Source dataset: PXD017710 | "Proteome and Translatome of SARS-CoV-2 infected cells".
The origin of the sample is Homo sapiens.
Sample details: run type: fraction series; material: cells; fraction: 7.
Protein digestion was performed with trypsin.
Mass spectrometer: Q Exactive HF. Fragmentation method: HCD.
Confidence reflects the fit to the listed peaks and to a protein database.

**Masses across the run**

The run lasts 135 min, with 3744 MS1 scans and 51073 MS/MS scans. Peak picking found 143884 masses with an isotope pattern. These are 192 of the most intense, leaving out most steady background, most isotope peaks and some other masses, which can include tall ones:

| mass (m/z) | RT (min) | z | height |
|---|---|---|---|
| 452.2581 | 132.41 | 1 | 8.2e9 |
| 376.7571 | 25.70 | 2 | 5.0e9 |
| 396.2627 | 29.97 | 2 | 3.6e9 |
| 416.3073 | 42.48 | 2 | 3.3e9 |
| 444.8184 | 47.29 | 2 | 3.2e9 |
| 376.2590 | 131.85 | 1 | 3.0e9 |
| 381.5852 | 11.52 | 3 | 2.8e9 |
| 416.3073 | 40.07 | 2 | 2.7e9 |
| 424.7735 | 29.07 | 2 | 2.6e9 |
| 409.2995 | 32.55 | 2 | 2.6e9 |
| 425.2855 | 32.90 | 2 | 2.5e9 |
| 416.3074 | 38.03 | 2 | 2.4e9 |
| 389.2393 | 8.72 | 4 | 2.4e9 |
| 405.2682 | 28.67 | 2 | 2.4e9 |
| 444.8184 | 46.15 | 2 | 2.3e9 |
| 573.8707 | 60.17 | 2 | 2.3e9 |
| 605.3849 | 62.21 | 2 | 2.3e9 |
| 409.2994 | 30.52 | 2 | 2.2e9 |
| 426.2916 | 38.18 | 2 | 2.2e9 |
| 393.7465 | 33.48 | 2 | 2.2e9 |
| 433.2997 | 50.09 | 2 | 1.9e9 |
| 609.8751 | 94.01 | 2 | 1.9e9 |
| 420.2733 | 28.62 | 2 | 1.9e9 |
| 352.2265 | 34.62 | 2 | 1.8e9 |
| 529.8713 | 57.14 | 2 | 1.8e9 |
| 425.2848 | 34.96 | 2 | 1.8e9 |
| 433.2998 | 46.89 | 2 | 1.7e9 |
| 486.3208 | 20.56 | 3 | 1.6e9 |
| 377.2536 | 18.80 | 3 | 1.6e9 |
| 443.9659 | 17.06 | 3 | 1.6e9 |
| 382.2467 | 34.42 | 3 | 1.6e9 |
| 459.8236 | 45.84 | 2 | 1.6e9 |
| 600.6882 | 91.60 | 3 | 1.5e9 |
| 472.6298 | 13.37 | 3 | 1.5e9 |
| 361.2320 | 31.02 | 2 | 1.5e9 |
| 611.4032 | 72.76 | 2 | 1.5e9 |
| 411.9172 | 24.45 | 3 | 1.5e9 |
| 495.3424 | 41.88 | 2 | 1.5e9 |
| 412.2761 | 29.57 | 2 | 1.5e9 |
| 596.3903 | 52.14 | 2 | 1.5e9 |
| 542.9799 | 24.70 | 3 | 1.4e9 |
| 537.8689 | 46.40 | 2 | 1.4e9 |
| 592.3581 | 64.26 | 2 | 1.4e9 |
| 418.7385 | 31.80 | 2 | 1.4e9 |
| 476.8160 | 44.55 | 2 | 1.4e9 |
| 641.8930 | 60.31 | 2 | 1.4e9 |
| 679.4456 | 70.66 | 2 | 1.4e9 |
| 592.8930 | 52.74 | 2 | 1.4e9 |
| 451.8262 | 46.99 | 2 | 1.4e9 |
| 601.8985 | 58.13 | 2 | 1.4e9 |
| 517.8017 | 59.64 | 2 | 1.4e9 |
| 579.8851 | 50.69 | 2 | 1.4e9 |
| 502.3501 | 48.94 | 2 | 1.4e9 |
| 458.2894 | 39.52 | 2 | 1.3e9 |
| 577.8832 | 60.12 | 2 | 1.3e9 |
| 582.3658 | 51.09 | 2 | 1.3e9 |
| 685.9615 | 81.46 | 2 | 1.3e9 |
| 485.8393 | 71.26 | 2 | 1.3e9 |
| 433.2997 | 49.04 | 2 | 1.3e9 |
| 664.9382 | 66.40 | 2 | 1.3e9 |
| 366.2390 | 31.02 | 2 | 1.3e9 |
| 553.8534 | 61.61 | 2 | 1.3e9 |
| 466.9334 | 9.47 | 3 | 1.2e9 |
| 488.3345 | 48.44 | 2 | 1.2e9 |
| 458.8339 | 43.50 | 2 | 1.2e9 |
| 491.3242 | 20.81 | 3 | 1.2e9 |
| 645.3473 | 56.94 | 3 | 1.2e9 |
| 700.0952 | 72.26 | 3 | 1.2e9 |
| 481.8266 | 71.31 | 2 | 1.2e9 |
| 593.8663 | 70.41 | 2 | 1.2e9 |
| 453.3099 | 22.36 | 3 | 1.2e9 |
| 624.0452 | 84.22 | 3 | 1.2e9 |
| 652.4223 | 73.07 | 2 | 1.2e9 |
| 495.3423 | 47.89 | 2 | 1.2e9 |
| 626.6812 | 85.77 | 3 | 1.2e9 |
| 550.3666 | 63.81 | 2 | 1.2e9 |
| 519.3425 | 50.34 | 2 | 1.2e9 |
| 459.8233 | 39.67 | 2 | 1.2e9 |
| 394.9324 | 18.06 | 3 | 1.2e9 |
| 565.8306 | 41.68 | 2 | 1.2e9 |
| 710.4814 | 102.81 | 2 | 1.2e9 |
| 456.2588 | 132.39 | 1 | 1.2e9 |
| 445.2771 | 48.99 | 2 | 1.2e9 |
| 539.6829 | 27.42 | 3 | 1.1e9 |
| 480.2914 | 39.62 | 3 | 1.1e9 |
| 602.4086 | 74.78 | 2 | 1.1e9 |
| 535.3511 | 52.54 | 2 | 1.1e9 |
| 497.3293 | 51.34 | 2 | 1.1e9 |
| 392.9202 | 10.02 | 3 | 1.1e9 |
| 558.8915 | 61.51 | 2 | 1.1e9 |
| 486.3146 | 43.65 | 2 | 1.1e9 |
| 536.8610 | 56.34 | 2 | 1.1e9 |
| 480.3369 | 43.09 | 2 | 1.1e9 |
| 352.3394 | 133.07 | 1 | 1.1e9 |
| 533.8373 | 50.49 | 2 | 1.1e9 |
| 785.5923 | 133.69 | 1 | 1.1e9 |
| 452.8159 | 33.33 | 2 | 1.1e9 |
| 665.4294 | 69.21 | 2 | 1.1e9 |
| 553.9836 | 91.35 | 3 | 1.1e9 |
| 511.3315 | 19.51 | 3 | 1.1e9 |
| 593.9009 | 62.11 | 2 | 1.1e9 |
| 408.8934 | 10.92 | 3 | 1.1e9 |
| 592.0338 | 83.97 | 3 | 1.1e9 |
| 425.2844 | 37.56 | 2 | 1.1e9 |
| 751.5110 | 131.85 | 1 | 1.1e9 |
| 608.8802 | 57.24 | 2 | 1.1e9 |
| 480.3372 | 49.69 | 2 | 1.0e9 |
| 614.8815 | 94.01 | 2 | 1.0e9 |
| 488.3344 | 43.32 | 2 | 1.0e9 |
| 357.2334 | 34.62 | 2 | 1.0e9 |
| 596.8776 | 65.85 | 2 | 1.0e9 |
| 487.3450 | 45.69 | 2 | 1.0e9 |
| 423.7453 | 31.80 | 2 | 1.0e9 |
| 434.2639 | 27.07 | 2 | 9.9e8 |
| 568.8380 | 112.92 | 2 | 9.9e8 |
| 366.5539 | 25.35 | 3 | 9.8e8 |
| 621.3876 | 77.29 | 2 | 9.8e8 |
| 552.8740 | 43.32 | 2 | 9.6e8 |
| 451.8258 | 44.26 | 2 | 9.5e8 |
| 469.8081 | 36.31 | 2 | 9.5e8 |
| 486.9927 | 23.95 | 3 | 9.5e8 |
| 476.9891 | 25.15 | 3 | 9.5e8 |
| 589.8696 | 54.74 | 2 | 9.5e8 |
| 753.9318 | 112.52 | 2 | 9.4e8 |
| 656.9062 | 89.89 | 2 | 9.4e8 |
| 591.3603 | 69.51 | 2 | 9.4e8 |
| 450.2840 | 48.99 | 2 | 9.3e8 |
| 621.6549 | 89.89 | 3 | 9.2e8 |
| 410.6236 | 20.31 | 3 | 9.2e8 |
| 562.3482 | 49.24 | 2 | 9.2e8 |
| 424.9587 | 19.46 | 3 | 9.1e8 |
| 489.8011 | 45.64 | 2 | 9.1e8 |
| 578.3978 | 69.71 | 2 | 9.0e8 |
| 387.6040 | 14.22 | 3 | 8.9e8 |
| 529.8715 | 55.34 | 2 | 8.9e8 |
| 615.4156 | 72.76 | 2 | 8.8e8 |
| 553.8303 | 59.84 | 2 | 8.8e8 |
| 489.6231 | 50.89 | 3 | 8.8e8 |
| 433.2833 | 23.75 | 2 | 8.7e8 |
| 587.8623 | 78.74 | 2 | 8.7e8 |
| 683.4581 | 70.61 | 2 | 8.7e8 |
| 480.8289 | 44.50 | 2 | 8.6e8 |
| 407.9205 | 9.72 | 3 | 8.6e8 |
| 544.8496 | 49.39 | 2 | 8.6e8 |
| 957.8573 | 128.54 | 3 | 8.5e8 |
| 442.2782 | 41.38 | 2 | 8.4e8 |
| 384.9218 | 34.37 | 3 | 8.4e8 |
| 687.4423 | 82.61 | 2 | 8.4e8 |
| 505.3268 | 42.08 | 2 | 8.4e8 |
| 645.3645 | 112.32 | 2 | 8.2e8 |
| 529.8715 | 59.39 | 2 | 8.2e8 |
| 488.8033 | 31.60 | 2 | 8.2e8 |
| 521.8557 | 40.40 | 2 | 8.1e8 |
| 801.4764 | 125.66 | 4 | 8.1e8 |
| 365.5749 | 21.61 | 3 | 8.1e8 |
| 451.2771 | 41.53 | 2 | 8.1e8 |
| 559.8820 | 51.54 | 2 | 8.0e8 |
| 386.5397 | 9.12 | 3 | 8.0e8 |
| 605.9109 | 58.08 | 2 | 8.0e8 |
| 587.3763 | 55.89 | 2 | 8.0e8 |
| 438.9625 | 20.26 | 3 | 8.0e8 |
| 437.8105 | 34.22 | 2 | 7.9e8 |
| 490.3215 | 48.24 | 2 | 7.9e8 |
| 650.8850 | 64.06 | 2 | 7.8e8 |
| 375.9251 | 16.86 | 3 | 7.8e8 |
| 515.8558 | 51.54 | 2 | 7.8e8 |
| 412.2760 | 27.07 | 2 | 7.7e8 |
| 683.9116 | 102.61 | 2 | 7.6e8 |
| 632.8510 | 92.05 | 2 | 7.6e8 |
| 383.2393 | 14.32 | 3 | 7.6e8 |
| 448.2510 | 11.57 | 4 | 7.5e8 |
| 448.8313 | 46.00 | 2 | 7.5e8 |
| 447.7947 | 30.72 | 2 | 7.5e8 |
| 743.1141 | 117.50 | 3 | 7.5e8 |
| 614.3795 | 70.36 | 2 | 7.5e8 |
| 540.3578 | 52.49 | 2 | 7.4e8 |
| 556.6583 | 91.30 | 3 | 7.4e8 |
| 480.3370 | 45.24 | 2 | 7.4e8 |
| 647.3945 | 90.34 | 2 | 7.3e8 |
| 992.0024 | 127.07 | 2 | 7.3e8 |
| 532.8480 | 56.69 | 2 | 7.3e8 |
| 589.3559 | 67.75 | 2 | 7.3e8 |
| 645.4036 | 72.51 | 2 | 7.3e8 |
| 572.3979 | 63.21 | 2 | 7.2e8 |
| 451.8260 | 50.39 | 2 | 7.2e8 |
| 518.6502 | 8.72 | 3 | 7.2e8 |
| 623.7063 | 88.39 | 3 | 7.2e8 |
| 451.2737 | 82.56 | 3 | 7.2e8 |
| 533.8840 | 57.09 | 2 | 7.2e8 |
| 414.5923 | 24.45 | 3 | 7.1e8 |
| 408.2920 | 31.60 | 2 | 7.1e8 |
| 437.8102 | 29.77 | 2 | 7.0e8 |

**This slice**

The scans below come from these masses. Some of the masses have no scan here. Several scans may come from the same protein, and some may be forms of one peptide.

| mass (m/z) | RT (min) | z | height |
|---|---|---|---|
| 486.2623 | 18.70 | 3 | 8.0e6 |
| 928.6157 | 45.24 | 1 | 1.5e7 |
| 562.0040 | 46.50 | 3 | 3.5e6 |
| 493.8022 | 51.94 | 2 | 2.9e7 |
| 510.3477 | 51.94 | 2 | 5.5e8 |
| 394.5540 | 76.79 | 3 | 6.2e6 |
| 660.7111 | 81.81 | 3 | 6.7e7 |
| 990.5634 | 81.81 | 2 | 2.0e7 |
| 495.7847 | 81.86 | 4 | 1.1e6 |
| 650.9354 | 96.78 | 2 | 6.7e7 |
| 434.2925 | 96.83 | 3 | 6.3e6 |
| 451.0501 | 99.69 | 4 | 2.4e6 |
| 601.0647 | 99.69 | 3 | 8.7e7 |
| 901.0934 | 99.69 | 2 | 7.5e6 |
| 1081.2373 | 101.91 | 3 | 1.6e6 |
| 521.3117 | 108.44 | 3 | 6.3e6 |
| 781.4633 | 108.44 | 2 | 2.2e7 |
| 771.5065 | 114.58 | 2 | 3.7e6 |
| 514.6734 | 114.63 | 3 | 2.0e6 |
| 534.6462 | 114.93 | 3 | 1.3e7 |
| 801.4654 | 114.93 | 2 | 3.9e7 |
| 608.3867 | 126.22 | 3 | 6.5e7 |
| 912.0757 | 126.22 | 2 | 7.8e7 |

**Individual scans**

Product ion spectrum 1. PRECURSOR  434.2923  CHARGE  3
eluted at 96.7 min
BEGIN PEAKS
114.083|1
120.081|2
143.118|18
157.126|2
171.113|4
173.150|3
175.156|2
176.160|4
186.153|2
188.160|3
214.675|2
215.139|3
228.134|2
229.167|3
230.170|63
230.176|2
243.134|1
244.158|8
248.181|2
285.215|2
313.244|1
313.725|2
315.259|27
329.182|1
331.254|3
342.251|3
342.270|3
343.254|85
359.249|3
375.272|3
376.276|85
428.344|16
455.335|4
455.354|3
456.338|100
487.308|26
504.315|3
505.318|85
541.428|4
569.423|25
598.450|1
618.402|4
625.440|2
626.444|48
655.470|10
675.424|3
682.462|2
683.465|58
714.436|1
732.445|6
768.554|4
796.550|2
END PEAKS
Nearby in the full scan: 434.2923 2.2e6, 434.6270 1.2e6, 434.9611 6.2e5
Annotated peaks:
  376.276 y1 +K[TMT6plex]
  505.318 y2 +E
  618.402 y3 +L
  675.424 y4 +G
  732.445 y5 +G
  343.254 b1 +[TMT6plex]-L
  456.338 b2 +I
  569.423 b3 +L
  626.444 b4 +G
  683.465 b5 +G
  796.550 b6 +L
  359.249 y1-17
  487.308 y2-18
  244.158 y2-18^2+
  714.436 y5-18
  315.259 a1
  428.344 a2
  541.428 a3
  598.450 a4
  655.470 a5
  768.554 a6
  143.118 int LG-28
  171.113 int LG
  215.139 int LE-28
  228.134 int LGG
  243.134 int LE
  230.170 tag ion
Rank 1: [TMT6plex]-LILGGLEK[TMT6plex] (prob. 99%)

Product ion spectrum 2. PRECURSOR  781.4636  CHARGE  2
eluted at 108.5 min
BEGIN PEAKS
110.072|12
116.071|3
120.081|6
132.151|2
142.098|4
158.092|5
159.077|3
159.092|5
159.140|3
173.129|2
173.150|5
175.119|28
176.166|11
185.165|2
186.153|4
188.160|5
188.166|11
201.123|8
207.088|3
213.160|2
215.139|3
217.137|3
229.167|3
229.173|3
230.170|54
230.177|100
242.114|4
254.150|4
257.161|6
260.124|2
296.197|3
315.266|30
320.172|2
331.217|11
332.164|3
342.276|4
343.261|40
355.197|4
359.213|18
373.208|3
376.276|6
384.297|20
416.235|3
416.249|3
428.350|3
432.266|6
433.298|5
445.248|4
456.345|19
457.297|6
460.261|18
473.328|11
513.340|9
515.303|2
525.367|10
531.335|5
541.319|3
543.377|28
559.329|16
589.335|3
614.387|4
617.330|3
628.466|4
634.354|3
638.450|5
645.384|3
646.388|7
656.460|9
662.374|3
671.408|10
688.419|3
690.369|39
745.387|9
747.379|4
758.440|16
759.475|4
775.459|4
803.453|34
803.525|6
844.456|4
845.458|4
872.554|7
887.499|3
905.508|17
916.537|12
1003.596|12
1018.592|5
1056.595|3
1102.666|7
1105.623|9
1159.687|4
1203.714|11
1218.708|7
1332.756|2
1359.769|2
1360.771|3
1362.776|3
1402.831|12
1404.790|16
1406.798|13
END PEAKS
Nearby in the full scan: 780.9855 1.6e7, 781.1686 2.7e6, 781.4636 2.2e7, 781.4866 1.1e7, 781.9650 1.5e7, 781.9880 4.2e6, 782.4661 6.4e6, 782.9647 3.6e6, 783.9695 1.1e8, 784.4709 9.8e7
Annotated peaks:
  175.119 y1 +R
  646.388 y6
  759.475 y7 +I
  872.554 y8 +I
  1003.596 y9 +M
  1102.666 y10 +V
  1203.714 y11 +T
  359.213 b1 +[TMT6plex]-E
  460.261 b2 +T
  559.329 b3 +V
  690.369 b4 +M
  803.453 b5 +I
  916.537 b6 +I
  158.092 y1-17
  257.161 y2-17
  541.319 b3-18
  1056.595 b8-18
  331.217 a1
  432.266 a2
  531.335 a3
  662.374 a4
  775.459 a5
  242.114 int TGT-18
  260.124 int TGT
  332.164 int TVM
  373.208 int ITGT
  445.248 int TVMI
  230.170 tag ion
Rank 1: [TMT6plex]-ETVMIITGTLVR (prob. 99%)

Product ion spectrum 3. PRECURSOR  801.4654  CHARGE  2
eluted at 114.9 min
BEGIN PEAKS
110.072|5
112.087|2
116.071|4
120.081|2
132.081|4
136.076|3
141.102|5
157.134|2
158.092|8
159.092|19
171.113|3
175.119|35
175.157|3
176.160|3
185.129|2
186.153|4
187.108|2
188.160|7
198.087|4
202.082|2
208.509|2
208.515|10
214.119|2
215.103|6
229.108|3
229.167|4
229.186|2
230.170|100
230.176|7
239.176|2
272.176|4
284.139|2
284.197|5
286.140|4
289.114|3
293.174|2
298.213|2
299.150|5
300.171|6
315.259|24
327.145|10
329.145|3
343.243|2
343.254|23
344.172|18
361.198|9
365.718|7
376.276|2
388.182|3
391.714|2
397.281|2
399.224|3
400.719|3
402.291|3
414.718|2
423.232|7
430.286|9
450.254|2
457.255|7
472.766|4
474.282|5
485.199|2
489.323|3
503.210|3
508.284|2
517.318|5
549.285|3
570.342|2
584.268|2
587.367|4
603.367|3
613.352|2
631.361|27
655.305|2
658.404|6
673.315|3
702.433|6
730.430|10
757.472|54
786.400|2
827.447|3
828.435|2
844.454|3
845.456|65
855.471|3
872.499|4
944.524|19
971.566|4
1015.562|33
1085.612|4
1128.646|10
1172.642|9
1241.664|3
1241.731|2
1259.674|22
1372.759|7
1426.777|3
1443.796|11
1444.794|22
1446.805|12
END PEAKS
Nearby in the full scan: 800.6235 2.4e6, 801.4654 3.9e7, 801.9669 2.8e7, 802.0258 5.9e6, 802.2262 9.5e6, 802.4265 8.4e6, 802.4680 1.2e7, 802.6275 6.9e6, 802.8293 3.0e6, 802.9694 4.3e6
Annotated peaks:
  175.119 y1 +R
  361.198 y2 +W
  474.282 y3 +L
  587.367 y4 +L
  658.404 y5 +A
  757.472 y6 +V
  872.499 y7 +D
  971.566 y8 +V
  1085.612 y9 +N
  1172.642 y10 +S
  1259.674 y11 +S
  343.254 b1 +[TMT6plex]-I
  430.286 b2 +S
  517.318 b3 +S
  631.361 b4 +N
  730.430 b5 +V
  845.456 b6 +D
  944.524 b7 +V
  1015.562 b8 +A
  1128.646 b9 +L
  1241.731 b10 +L
  158.092 y1-17
  344.172 y2-17
  457.255 y3-17
  570.342 y4-17
  855.471 y7-17
  1241.664 y11-18
  613.352 b4-18
  827.447 b6-18
  828.435 b6-17
  315.259 a1
  402.291 a2
  489.323 a3
  603.367 a4
  702.433 a5
  157.134 int AL-28
  171.113 int VA
  185.129 int AL
  187.108 int VD-28
  202.082 int SN
  214.119 int NV
  215.103 int VD
  272.176 int LW-28
  284.197 int VAL
  286.140 int DVA
  289.114 int SSN
  298.213 int ALL
  300.171 int LW
  329.145 int NVD
  388.182 int SSNV
  397.281 int VALL
  399.224 int DVAL
  112.087 immonium R-17
  159.092 immonium W
  230.170 tag ion
Rank 1: [TMT6plex]-ISSNVDVALLWR (prob. 99%)

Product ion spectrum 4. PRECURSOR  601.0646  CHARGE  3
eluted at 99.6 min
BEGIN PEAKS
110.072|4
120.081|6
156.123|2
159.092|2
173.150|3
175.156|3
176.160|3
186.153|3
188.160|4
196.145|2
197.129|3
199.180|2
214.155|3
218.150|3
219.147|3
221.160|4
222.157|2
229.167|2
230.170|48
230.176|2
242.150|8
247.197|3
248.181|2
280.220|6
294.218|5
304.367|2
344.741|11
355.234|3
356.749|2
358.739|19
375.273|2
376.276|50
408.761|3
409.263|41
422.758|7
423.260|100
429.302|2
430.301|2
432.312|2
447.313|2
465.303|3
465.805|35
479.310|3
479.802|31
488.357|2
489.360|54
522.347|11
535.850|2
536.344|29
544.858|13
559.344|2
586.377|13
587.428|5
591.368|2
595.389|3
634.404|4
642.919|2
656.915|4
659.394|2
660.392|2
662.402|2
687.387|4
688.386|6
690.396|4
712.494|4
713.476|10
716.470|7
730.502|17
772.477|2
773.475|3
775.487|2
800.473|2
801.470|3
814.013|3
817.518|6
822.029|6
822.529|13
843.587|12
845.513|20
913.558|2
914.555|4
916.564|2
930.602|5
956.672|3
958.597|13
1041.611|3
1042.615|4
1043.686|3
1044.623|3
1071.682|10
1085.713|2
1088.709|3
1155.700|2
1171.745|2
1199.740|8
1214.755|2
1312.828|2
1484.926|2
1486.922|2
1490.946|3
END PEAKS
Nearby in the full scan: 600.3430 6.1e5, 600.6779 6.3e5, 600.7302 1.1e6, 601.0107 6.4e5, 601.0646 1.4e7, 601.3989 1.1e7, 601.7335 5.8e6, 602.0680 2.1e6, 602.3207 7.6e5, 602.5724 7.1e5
Annotated peaks:
  376.276 y1 +K[TMT6plex]
  489.360 y2 +L
  730.502 y4 +QI
  843.587 y5 +L
  956.672 y6 +I
  1085.713 y7 +E
  1214.755 y8 +E
  587.428 b1 +[TMT6plex]-K[TMT6plex]
  294.218 b1^2+
  716.470 b2 +E
  358.739 b2^2+
  845.513 b3 +E
  423.260 b3^2+
  958.597 b4 +I
  479.802 b4^2+
  1071.682 b5 +L
  536.344 b5^2+
  1199.740 b6 +Q
  1312.828 b7 +I
  656.915 b7^2+
  712.494 y4-18
  713.476 y4-17
  591.368 b6-18^2+
  817.518 a3
  930.602 a4
  1043.686 a5
  1171.745 a6
  595.389 precursor-17^3+
  214.155 int LQ-28
  242.150 int LQ
  355.234 int ILQ
  230.170 tag ion
Rank 1: [TMT6plex]-K[TMT6plex]EEILQILK[TMT6plex] (prob. 99%)

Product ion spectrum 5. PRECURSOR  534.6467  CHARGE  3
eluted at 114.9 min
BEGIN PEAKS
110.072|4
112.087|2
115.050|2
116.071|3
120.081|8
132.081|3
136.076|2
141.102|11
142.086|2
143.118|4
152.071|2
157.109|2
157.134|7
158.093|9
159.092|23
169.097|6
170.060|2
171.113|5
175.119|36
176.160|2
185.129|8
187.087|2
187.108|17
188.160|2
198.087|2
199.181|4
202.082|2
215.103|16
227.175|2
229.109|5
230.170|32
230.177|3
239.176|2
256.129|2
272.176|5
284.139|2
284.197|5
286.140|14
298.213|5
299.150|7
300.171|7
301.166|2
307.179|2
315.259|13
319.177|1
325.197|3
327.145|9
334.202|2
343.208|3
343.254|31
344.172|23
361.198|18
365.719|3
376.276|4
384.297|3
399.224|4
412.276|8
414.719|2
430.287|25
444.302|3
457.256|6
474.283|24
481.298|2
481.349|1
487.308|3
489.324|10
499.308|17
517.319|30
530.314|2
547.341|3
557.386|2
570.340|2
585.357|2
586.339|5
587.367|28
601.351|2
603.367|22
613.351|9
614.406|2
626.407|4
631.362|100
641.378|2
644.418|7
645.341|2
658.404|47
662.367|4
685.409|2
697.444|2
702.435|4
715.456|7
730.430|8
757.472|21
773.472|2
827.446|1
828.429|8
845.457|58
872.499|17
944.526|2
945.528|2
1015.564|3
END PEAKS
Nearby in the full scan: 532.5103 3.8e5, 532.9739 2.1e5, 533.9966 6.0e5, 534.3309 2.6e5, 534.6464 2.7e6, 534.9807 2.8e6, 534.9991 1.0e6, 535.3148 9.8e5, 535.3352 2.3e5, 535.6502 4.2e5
Same neutral mass as scan 3, in a different charge state and at about the same time. Shared peaks include that scan's b8, y1, y2, y3, y4, y5, y6 and y7.
Annotated peaks:
  175.119 y1 +R
  361.198 y2 +W
  474.283 y3 +L
  587.367 y4 +L
  658.404 y5 +A
  757.472 y6 +V
  872.499 y7 +D
  343.254 b1 +[TMT6plex]-I
  430.287 b2 +S
  517.319 b3 +S
  631.362 b4 +N
  730.430 b5 +V
  845.457 b6 +D
  944.526 b7 +V
  1015.564 b8 +A
  157.109 y1-18
  158.093 y1-17
  344.172 y2-17
  457.256 y3-17
  570.340 y4-17
  641.378 y5-17
  412.276 b2-18
  499.308 b3-18
  613.351 b4-18
  827.446 b6-18
  828.429 b6-17
  315.259 a1
  489.324 a3
  603.367 a4
  702.435 a5
  143.118 int VA-28
  157.134 int AL-28
  171.113 int VA
  185.129 int AL
  187.108 int VD-28
  199.181 int LL-28
  202.082 int SN
  215.103 int VD
  227.175 int LL
  272.176 int LW-28
  284.197 int VAL
  286.140 int DVA
  298.213 int ALL
  300.171 int LW
  399.224 int DVAL
  112.087 immonium R-17
  159.092 immonium W
  230.170 tag ion
  945.528 b7 13C
Rank 1: [TMT6plex]-ISSNVDVALLWR (prob. 99%)

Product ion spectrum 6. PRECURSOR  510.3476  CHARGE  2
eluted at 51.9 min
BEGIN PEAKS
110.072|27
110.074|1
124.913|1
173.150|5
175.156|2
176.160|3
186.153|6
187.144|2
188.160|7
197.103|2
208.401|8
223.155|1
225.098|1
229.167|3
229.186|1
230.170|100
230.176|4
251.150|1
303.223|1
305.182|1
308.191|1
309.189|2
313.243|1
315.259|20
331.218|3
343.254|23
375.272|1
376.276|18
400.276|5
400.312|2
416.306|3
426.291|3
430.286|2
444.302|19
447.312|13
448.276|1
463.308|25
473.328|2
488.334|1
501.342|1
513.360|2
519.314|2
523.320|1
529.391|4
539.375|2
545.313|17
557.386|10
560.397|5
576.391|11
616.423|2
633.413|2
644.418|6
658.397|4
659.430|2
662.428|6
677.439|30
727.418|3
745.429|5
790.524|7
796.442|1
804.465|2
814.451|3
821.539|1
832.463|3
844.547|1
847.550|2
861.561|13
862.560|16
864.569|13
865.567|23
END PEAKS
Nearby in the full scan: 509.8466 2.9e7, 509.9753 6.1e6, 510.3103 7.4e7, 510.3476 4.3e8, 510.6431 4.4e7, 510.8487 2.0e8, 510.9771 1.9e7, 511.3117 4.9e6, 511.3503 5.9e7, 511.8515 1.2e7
Annotated peaks: none made
Rank 1: unidentified

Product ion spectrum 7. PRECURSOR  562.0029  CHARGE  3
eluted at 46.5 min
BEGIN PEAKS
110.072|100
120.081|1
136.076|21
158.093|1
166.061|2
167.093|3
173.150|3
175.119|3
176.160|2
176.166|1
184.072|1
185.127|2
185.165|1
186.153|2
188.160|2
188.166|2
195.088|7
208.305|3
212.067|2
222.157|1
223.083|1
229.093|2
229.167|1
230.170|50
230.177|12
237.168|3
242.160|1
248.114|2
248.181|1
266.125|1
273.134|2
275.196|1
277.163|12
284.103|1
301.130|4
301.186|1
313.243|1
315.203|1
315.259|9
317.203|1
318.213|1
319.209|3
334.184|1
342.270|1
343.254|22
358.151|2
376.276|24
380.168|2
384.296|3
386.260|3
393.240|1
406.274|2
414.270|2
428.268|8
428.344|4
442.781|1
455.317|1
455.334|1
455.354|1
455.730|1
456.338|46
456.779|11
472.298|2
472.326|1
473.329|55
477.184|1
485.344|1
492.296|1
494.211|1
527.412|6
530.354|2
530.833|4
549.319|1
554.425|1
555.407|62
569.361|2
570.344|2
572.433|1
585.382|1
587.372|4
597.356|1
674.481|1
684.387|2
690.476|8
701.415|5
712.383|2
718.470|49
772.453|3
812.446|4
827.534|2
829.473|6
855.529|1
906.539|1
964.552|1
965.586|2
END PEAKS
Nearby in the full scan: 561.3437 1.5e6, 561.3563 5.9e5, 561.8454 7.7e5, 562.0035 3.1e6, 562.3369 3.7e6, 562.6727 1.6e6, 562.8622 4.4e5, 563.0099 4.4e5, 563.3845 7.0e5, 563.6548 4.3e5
Annotated peaks:
  376.276 y1 +K[TMT6plex]
  473.329 y2 +P
  237.168 y2^2+
  587.372 y3 +N
  701.415 y4 +N
  772.453 y5 +A
  829.473 y6 +G
  343.254 b1 +[TMT6plex]-I
  456.338 b2 +L
  555.407 b3 +V
  718.470 b4 +Y
  855.529 b5 +H
  428.268 b5^2+
  456.779 b6^2+ +G
  492.296 b7^2+ +A
  549.319 b8^2+ +N
  455.317 y2-18
  569.361 y3-18
  570.344 y3-17
  684.387 y4-17
  812.446 y6-17
  315.259 a1
  428.344 a2
  527.412 a3
  690.476 a4
  827.534 a5
  167.093 int HG-28
  195.088 int HG
  229.093 int NN
  266.125 int HGA
  273.134 int YH-28
  301.130 int YH
  358.151 int YHG
  380.168 int HGAN
  110.072 immonium H
  136.076 immonium Y
  230.170 tag ion
Rank 1: [TMT6plex]-ILVYHGANNPK[TMT6plex] (prob. 99%)

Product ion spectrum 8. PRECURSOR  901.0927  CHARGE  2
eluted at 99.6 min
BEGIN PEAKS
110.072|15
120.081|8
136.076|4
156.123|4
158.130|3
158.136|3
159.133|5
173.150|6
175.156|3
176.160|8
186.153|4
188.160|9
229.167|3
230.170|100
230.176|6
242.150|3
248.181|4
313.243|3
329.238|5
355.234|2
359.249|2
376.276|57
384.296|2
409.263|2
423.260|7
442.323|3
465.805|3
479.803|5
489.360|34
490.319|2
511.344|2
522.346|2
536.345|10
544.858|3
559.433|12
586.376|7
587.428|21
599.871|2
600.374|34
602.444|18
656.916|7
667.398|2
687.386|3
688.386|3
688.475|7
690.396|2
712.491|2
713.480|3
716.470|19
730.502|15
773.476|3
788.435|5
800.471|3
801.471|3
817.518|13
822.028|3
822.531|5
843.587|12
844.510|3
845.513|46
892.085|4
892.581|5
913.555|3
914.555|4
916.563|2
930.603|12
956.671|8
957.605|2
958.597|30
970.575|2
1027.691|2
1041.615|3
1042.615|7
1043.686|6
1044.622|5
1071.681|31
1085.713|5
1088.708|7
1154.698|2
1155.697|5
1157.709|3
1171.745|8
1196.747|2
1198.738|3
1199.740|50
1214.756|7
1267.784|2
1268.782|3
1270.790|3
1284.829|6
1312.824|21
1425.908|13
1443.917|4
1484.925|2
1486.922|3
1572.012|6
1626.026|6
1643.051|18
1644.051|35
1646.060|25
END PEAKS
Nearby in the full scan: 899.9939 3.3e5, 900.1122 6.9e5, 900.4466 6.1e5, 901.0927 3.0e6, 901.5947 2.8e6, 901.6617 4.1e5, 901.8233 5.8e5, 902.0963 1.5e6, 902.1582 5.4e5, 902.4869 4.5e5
The same neutral mass as scan 4, in a different charge state and at about the same time. Shared peaks include scan 4's b7^2+, y1, y2, y4, y5, y6, y7 and y8.
Annotated peaks:
  376.276 y1 +K[TMT6plex]
  489.360 y2 +L
  602.444 y3 +I
  730.502 y4 +Q
  843.587 y5 +L
  956.671 y6 +I
  1085.713 y7 +E
  1214.756 y8 +E
  587.428 b1 +[TMT6plex]-K[TMT6plex]
  716.470 b2 +E
  845.513 b3 +E
  958.597 b4 +I
  479.803 b4^2+
  1071.681 b5 +L
  536.345 b5^2+
  1199.740 b6 +Q
  600.374 b6^2+
  1312.824 b7 +I
  656.916 b7^2+
  1425.908 b8 +L
  359.249 y1-17
  712.491 y4-18
  713.480 y4-17
  1196.747 y8-18
  559.433 a1
  688.475 a2
  817.518 a3
  930.603 a4
  1043.686 a5
  1171.745 a6
  1284.829 a7
  892.085 precursor-18^2+
  892.581 precursor-17^2+
  242.150 int LQ
  355.234 int ILQ
  230.170 tag ion
Rank 1: [TMT6plex]-K[TMT6plex]EEILQILK[TMT6plex] (prob. 99%)

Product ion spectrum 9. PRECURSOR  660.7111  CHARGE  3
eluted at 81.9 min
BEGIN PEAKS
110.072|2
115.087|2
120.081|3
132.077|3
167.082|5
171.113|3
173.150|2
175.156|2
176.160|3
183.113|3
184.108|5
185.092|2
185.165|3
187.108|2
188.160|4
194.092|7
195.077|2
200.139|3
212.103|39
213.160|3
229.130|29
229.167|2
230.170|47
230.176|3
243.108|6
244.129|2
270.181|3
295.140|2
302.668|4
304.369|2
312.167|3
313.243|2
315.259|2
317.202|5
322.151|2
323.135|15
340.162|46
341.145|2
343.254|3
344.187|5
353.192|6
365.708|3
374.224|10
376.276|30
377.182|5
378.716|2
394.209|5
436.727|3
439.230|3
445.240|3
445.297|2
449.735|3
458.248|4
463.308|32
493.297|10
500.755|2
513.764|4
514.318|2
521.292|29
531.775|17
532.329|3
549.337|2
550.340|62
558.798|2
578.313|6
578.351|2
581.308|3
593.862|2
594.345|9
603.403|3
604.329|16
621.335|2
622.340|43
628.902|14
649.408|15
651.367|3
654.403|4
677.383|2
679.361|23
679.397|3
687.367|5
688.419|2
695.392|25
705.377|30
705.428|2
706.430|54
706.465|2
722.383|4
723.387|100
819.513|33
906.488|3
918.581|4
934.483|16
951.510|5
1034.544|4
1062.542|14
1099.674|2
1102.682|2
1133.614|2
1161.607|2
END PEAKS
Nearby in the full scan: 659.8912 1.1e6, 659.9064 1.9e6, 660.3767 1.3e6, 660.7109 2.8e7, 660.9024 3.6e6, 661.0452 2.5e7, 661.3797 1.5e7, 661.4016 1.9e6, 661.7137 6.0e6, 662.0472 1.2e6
Annotated peaks:
  376.276 y1 +K[TMT6plex]
  463.308 y2 +S
  550.340 y3 +S
  649.408 y4 +V
  706.430 y5 +G
  819.513 y6 +L
  918.581 y7 +V
  317.202 b1 +[TMT6plex]-S
  374.224 b2 +G
  521.292 b3 +F
  622.340 b4 +T
  723.387 b5 +T
  934.483 b7 +PN
  1062.542 b8 +Q
  1161.607 b9 +V
  445.297 y2-18
  532.329 y3-18
  688.419 y5-18
  604.329 b4-18
  705.377 b5-18
  493.297 a3
  594.345 a4
  695.392 a5
  906.488 a7
  1034.544 a8
  1133.614 a9
  171.113 int LG
  184.108 int PN-28
  185.165 int VL-28
  187.108 int VS
  212.103 int PN
  213.160 int VL
  243.108 int NQ
  244.129 int GVS
  270.181 int VLG
  340.162 int PNQ
  439.230 int PNQV
  120.081 immonium F
  230.170 tag ion
Rank 1: [TMT6plex]-SGFTTPNQVLGVSSK[TMT6plex] (prob. 99%)

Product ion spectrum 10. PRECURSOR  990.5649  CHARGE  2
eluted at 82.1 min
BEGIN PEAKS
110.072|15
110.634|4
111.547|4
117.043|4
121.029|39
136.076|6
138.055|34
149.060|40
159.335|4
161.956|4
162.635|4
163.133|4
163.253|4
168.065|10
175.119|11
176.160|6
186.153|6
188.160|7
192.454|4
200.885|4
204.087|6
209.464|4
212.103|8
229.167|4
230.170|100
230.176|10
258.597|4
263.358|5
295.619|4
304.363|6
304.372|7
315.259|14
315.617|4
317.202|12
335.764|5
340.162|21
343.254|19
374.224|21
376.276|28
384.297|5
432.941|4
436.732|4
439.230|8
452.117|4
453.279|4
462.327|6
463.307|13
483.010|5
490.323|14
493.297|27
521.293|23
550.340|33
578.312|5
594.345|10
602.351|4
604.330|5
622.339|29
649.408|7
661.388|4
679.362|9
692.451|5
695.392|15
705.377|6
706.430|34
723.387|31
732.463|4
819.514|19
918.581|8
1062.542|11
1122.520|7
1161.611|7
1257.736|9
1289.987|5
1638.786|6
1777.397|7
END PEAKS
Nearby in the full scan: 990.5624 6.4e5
Same neutral mass as scan 9, in a different charge state and at about the same time. Recurring here: scan 9's b9, y1, y2, y3, y4, y5, y6 and y7.
Annotated peaks:
  376.276 y1 +K[TMT6plex]
  463.307 y2 +S
  550.340 y3 +S
  649.408 y4 +V
  706.430 y5 +G
  819.514 y6 +L
  918.581 y7 +V
  1257.736 y10 +PNQ
  317.202 b1 +[TMT6plex]-S
  374.224 b2 +G
  521.293 b3 +F
  622.339 b4 +T
  723.387 b5 +T
  1062.542 b8 +PNQ
  1161.611 b9 +V
  604.330 b4-18
  705.377 b5-18
  493.297 a3
  594.345 a4
  695.392 a5
  340.162 int PNQ
  439.230 int PNQV
  230.170 tag ion
Rank 1: [TMT6plex]-SGFTTPNQVLGVSSK[TMT6plex] (prob. 99%)

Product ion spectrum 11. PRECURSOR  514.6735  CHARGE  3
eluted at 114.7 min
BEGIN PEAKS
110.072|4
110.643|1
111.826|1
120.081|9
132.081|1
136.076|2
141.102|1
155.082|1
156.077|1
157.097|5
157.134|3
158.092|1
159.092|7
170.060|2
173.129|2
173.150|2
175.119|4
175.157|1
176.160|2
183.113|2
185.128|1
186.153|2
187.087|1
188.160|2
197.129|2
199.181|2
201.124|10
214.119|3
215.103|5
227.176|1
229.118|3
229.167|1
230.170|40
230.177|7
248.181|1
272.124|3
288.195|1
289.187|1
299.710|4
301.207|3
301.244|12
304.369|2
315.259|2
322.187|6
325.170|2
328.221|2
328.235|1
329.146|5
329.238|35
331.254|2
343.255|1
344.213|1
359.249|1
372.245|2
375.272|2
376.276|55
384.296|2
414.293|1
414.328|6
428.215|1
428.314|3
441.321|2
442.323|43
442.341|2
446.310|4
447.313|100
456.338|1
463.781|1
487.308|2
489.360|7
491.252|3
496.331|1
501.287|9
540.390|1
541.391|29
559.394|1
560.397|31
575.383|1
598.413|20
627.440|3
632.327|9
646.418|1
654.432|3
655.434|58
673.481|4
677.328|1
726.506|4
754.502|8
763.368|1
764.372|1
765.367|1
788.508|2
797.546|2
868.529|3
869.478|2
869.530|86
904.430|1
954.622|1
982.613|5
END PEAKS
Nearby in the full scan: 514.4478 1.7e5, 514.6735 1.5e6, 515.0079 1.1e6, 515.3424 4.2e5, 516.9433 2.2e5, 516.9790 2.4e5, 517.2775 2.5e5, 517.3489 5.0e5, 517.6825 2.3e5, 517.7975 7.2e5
Annotated peaks:
  376.276 y1 +K[TMT6plex]
  447.313 y2 +A
  560.397 y3 +L
  673.481 y4 +L
  788.508 y5 +D
  329.238 b1 +[TMT6plex]-V
  442.323 b2 +I
  541.391 b3 +V
  598.413 b4 +G
  655.434 b5 +G
  754.502 b6 +V
  869.530 b7 +D
  982.613 b8 +L
  359.249 y1-17
  301.244 a1
  414.328 a2
  627.440 a5
  726.506 a6
  954.622 a8
  157.097 int VG
  157.134 int LA-28
  185.128 int LA
  199.181 int LL-28
  201.124 int DL-28
  214.119 int VGG
  215.103 int VD
  227.176 int LL
  229.118 int DL
  272.124 int GVD
  329.146 int GGVD
  230.170 tag ion
Rank 1: [TMT6plex]-VIVGGVDLLAK[TMT6plex] (prob. 99%)

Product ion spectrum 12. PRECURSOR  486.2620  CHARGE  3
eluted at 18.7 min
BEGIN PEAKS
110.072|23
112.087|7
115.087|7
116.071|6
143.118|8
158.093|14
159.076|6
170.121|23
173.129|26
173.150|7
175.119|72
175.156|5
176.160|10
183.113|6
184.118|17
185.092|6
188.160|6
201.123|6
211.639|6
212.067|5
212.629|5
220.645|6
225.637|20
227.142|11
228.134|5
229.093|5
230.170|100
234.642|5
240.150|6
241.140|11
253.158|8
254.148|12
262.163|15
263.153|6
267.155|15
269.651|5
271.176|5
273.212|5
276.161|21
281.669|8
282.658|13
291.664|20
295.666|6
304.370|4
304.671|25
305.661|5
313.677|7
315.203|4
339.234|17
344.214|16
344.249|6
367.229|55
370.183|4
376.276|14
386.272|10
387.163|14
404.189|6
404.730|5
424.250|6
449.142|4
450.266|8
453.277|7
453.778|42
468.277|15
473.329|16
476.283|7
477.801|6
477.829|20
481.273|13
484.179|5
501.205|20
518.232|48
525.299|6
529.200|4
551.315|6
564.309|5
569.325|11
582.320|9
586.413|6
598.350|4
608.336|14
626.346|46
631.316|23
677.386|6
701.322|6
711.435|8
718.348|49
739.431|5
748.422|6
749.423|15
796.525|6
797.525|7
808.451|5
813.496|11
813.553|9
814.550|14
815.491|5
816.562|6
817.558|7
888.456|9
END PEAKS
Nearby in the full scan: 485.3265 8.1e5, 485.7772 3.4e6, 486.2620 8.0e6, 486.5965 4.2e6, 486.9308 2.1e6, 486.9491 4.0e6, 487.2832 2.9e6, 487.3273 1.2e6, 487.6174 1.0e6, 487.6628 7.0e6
Annotated peaks:
  175.119 y1 +R
  404.189 y3 +ND
  518.232 y4 +N
  631.316 y5 +L
  718.348 y6 +S
  888.456 y8 +GL
  367.229 b1 +[TMT6plex]-H
  184.118 b1^2+
  468.277 b2 +T
  234.642 b2^2+
  569.325 b3 +T
  626.346 b4 +G
  313.677 b4^2+
  739.431 b5 +L
  158.093 y1-17
  387.163 y3-17
  501.205 y4-17
  701.322 y6-17
  450.266 b2-18
  225.637 b2-18^2+
  551.315 b3-18
  276.161 b3-18^2+
  608.336 b4-18
  304.671 b4-18^2+
  808.451 b6-18
  404.730 b6-18^2+
  339.234 a1
  598.350 a4
  711.435 a5
  159.076 int TG
  173.129 int LS-28
  183.113 int LS-18
  201.123 int LS
  228.134 int LN
  229.093 int NN
  110.072 immonium H
  112.087 immonium R-17
  230.170 tag ion
Rank 1: [TMT6plex]-HTTGLSLNNDR (prob. 99%)

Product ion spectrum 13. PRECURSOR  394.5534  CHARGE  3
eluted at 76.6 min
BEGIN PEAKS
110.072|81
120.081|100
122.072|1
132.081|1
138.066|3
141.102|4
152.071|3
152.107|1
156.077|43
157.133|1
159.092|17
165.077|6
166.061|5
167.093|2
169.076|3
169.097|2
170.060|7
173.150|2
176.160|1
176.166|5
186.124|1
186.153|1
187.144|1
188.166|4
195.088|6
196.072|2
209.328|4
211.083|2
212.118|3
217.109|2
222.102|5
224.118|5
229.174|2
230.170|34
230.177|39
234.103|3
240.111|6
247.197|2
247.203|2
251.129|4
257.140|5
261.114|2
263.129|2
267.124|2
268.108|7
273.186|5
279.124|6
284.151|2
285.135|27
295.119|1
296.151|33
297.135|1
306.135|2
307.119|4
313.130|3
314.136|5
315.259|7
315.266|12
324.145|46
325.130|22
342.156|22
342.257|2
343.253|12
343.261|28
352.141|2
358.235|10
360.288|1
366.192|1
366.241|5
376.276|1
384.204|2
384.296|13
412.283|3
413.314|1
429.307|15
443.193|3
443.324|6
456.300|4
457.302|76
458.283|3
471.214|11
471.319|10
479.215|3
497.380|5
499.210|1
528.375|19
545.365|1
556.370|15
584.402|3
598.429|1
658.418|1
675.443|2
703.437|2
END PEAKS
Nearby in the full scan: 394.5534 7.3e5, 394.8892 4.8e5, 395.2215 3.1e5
Annotated peaks:
  156.077 y1 +H
  342.156 y2 +W
  479.215 y3 +H
  240.111 y3^2+
  343.253 b1 +[TMT6plex]-L
  457.302 b2 +N
  556.370 b3 +V
  703.437 b4 +F
  138.066 y1-18
  324.145 y2-18
  315.259 a1
  429.307 a2
  528.375 a3
  675.443 a4
  257.140 int FH-28
  285.135 int FH
  384.204 int VFH
  471.214 int FHW
  110.072 immonium H
  120.081 immonium F
  159.092 immonium W
  230.170 tag ion
Rank 1: [TMT6plex]-LNVFHWH (prob. 95%)

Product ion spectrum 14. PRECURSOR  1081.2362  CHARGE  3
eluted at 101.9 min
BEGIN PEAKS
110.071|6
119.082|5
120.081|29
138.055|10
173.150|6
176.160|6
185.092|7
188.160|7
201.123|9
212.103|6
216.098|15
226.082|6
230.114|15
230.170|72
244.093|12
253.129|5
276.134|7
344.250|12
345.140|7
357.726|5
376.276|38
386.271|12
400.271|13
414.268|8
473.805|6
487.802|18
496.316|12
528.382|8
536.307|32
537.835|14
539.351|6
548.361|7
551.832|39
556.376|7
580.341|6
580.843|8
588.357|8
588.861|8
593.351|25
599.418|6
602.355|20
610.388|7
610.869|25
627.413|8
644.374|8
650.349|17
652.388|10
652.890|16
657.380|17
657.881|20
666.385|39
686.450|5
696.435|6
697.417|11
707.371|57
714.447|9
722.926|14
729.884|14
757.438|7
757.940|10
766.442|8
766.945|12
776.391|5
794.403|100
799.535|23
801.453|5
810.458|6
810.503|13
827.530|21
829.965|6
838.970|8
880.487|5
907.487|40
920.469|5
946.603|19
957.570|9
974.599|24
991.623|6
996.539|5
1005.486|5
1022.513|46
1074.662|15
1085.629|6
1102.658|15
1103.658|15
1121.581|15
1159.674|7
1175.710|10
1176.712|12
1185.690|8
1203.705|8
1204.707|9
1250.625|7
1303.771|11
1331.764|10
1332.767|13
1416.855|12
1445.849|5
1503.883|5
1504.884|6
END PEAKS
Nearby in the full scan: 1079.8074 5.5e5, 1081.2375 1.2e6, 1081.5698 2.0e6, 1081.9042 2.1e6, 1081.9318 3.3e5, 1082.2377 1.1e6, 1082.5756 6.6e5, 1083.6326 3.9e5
Annotated peaks:
  376.276 y1 +K[TMT6plex]
  536.307 y2 +C[Carbamidomethyl]
  650.349 y3 +N
  707.371 y4 +G
  794.403 y5 +S
  907.487 y6 +I
  1022.513 y7 +D
  1121.581 y8 +V
  1250.625 y9 +E
  386.271 b1 +[TMT6plex]-R
  556.376 b3 +GL
  627.413 b4 +A
  714.447 b5 +S
  357.726 b5^2+
  827.530 b6 +L
  414.268 b6^2+
  974.599 b7 +F
  487.802 b7^2+
  1102.658 b8 +Q
  551.832 b8^2+
  1203.705 b9 +T
  602.355 b9^2+
  1331.764 b10 +Q
  666.385 b10^2+
  722.926 b11^2+ +L
  766.442 b12^2+ +S
  996.539 b17^2+
  776.391 y5-18
  1005.486 y7-17
  539.351 b3-17
  610.388 b4-17
  696.435 b5-18
  697.417 b5-17
  810.503 b6-17
  957.570 b7-17
  1085.629 b8-17
  1185.690 b9-18
  593.351 b9-18^2+
  657.380 b10-18^2+
  757.438 b12-18^2+
  801.453 b13-17^2+
  880.487 b15-17^2+
  528.382 a3
  599.418 a4
  686.450 a5
  799.535 a6
  946.603 a7
  1074.662 a8
  1175.710 a9
  1303.771 a10
  201.123 int SL
  212.103 int QT-18
  216.098 int TN
  226.082 int NE-18
  230.114 int QT
  244.093 int NE
  276.134 int FQ
  345.140 int TNE
  120.081 immonium F
  230.170 tag ion
  657.881 b10-18^2+ 13C
  757.940 b12-18^2+ 13C
  766.945 b12^2+ 13C
  1103.658 b8 13C
  1176.712 a9 13C
  1204.707 b9 13C
  1332.767 b10 13C
Rank 1: [TMT6plex]-RGLASLFQTQLSSGTTNEVDISGNC[Carbamidomethyl]K[TMT6plex] (prob. 99%)

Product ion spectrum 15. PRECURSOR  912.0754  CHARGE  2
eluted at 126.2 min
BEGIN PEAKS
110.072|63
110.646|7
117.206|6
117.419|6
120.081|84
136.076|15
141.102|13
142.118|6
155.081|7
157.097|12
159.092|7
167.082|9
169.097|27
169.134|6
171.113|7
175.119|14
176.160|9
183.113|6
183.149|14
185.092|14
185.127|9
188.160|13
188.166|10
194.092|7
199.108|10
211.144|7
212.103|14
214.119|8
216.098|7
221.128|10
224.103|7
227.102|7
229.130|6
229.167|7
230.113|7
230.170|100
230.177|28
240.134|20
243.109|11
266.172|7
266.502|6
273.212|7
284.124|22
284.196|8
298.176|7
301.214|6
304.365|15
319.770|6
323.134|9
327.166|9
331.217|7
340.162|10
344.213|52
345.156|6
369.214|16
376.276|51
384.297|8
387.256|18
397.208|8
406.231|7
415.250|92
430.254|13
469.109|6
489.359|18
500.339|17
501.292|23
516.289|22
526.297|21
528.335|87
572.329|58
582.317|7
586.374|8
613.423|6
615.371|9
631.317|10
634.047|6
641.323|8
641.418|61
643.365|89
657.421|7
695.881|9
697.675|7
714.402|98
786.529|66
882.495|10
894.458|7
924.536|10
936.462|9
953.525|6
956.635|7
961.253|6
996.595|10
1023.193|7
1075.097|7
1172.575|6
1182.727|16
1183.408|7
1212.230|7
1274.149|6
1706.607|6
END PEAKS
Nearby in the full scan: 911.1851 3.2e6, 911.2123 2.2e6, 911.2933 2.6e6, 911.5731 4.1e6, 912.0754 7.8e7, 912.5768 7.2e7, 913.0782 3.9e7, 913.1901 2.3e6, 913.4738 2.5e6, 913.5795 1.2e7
Annotated peaks:
  376.276 y1 +K[TMT6plex]
  489.359 y2 +L
  786.529 y5 +PSL
  956.635 y7 +GI
  1182.727 y9 +PE
  344.213 b1 +[TMT6plex]-N
  415.250 b2 +A
  528.335 b3 +L
  641.418 b4 +L
  924.536 b7 +PEG
  387.256 a2
  500.339 a3
  613.423 a4
  284.124 int PEG
  298.176 int IPS
  397.208 int LPEG
  230.170 tag ion
Rank 1: [TMT6plex]-NALLPEGIPSLLK[TMT6plex] (prob. 99%)

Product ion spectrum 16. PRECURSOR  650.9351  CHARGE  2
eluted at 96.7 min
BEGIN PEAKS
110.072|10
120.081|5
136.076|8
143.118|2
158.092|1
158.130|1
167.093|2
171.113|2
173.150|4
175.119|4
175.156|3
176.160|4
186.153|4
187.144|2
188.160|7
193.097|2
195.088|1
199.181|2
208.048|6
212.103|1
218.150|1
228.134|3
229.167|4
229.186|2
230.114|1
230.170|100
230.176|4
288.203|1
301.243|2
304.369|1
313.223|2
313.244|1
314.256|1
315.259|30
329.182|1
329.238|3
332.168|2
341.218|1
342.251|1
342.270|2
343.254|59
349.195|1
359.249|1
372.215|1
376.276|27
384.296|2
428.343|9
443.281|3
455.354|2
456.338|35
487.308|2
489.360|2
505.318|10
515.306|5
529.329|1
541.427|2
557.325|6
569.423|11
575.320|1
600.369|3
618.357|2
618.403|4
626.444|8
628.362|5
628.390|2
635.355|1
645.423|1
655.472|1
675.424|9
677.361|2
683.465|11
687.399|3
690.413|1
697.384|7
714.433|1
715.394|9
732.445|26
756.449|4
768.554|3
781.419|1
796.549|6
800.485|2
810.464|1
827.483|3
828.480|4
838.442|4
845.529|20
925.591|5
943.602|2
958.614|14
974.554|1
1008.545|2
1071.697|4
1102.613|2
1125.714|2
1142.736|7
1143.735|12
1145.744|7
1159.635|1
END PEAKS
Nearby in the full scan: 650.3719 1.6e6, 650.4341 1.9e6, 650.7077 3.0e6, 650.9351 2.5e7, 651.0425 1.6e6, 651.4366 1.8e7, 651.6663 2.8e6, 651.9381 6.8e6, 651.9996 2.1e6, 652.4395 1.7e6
Same neutral mass as scan 1, in a different charge state and at about the same time. The peaks in common include scan 1's b4, b5, b6, y1, y2, y3, y4 and y5.
Annotated peaks:
  376.276 y1 +K[TMT6plex]
  505.318 y2 +E
  618.403 y3 +L
  675.424 y4 +G
  732.445 y5 +G
  845.529 y6 +L
  958.614 y7 +I
  343.254 b1 +[TMT6plex]-L
  456.338 b2 +I
  569.423 b3 +L
  626.444 b4 +G
  683.465 b5 +G
  796.549 b6 +L
  925.591 b7 +E
  359.249 y1-17
  487.308 y2-18
  714.433 y5-18
  315.259 a1
  428.343 a2
  541.427 a3
  655.472 a5
  768.554 a6
  143.118 int LG-28
  171.113 int LG
  228.134 int LGG
  341.218 int ILGG
  230.170 tag ion
Rank 1: [TMT6plex]-LILGGLEK[TMT6plex] (prob. 99%)

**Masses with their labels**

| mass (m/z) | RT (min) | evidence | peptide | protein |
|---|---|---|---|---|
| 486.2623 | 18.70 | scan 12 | [TMT6plex]-HTTGLSLNNDR | MTTP |
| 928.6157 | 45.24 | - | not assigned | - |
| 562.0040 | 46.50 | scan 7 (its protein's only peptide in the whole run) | [TMT6plex]-ILVYHGANNPK[TMT6plex] | TTC13 (rests on one peptide) |
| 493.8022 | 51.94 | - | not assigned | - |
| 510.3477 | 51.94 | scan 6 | not assigned | - |
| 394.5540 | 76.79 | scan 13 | [TMT6plex]-LNVFHWH | HEXA |
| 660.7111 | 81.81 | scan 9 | [TMT6plex]-SGFTTPNQVLGVSSK[TMT6plex] | MTTP |
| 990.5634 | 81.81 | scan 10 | [TMT6plex]-SGFTTPNQVLGVSSK[TMT6plex] | MTTP |
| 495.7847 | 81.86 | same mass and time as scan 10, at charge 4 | [TMT6plex]-SGFTTPNQVLGVSSK[TMT6plex] | MTTP |
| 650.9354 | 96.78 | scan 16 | [TMT6plex]-LILGGLEK[TMT6plex] | MTTP |
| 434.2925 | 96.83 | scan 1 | [TMT6plex]-LILGGLEK[TMT6plex] | MTTP |
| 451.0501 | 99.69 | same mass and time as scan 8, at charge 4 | [TMT6plex]-K[TMT6plex]EEILQILK[TMT6plex] | MTTP |
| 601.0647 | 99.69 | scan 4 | [TMT6plex]-K[TMT6plex]EEILQILK[TMT6plex] | MTTP |
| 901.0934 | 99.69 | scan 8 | [TMT6plex]-K[TMT6plex]EEILQILK[TMT6plex] | MTTP |
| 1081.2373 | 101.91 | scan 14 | [TMT6plex]-RGLASLFQTQLSSGTTNEVDISGNC[Carbamidomethyl]K[TMT6plex] | MTTP |
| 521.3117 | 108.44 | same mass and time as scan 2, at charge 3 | [TMT6plex]-ETVMIITGTLVR | MTTP |
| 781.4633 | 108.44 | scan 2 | [TMT6plex]-ETVMIITGTLVR | MTTP |
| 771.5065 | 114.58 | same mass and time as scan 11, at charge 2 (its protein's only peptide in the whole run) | [TMT6plex]-VIVGGVDLLAK[TMT6plex] | KIF3A (rests on one peptide) |
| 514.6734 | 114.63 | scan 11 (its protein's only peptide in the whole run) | [TMT6plex]-VIVGGVDLLAK[TMT6plex] | KIF3A (rests on one peptide) |
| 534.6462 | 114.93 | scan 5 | [TMT6plex]-ISSNVDVALLWR | MTTP |
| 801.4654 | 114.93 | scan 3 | [TMT6plex]-ISSNVDVALLWR | MTTP |
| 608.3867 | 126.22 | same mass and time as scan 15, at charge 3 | [TMT6plex]-NALLPEGIPSLLK[TMT6plex] | MTTP |
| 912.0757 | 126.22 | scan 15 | [TMT6plex]-NALLPEGIPSLLK[TMT6plex] | MTTP |

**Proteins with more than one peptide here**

- Scans 1, 2, 3, 4, 5, 8, 9, 10, 12, 14, 15 and 16: 8 peptides of Microsomal triglyceride transfer protein large subunit (MTTP, P55157). These scans cover residues 22-32, 59-70, 150-175, 199-213, 341-349, 426-437, 456-463 and 479-491 of its 894 residues.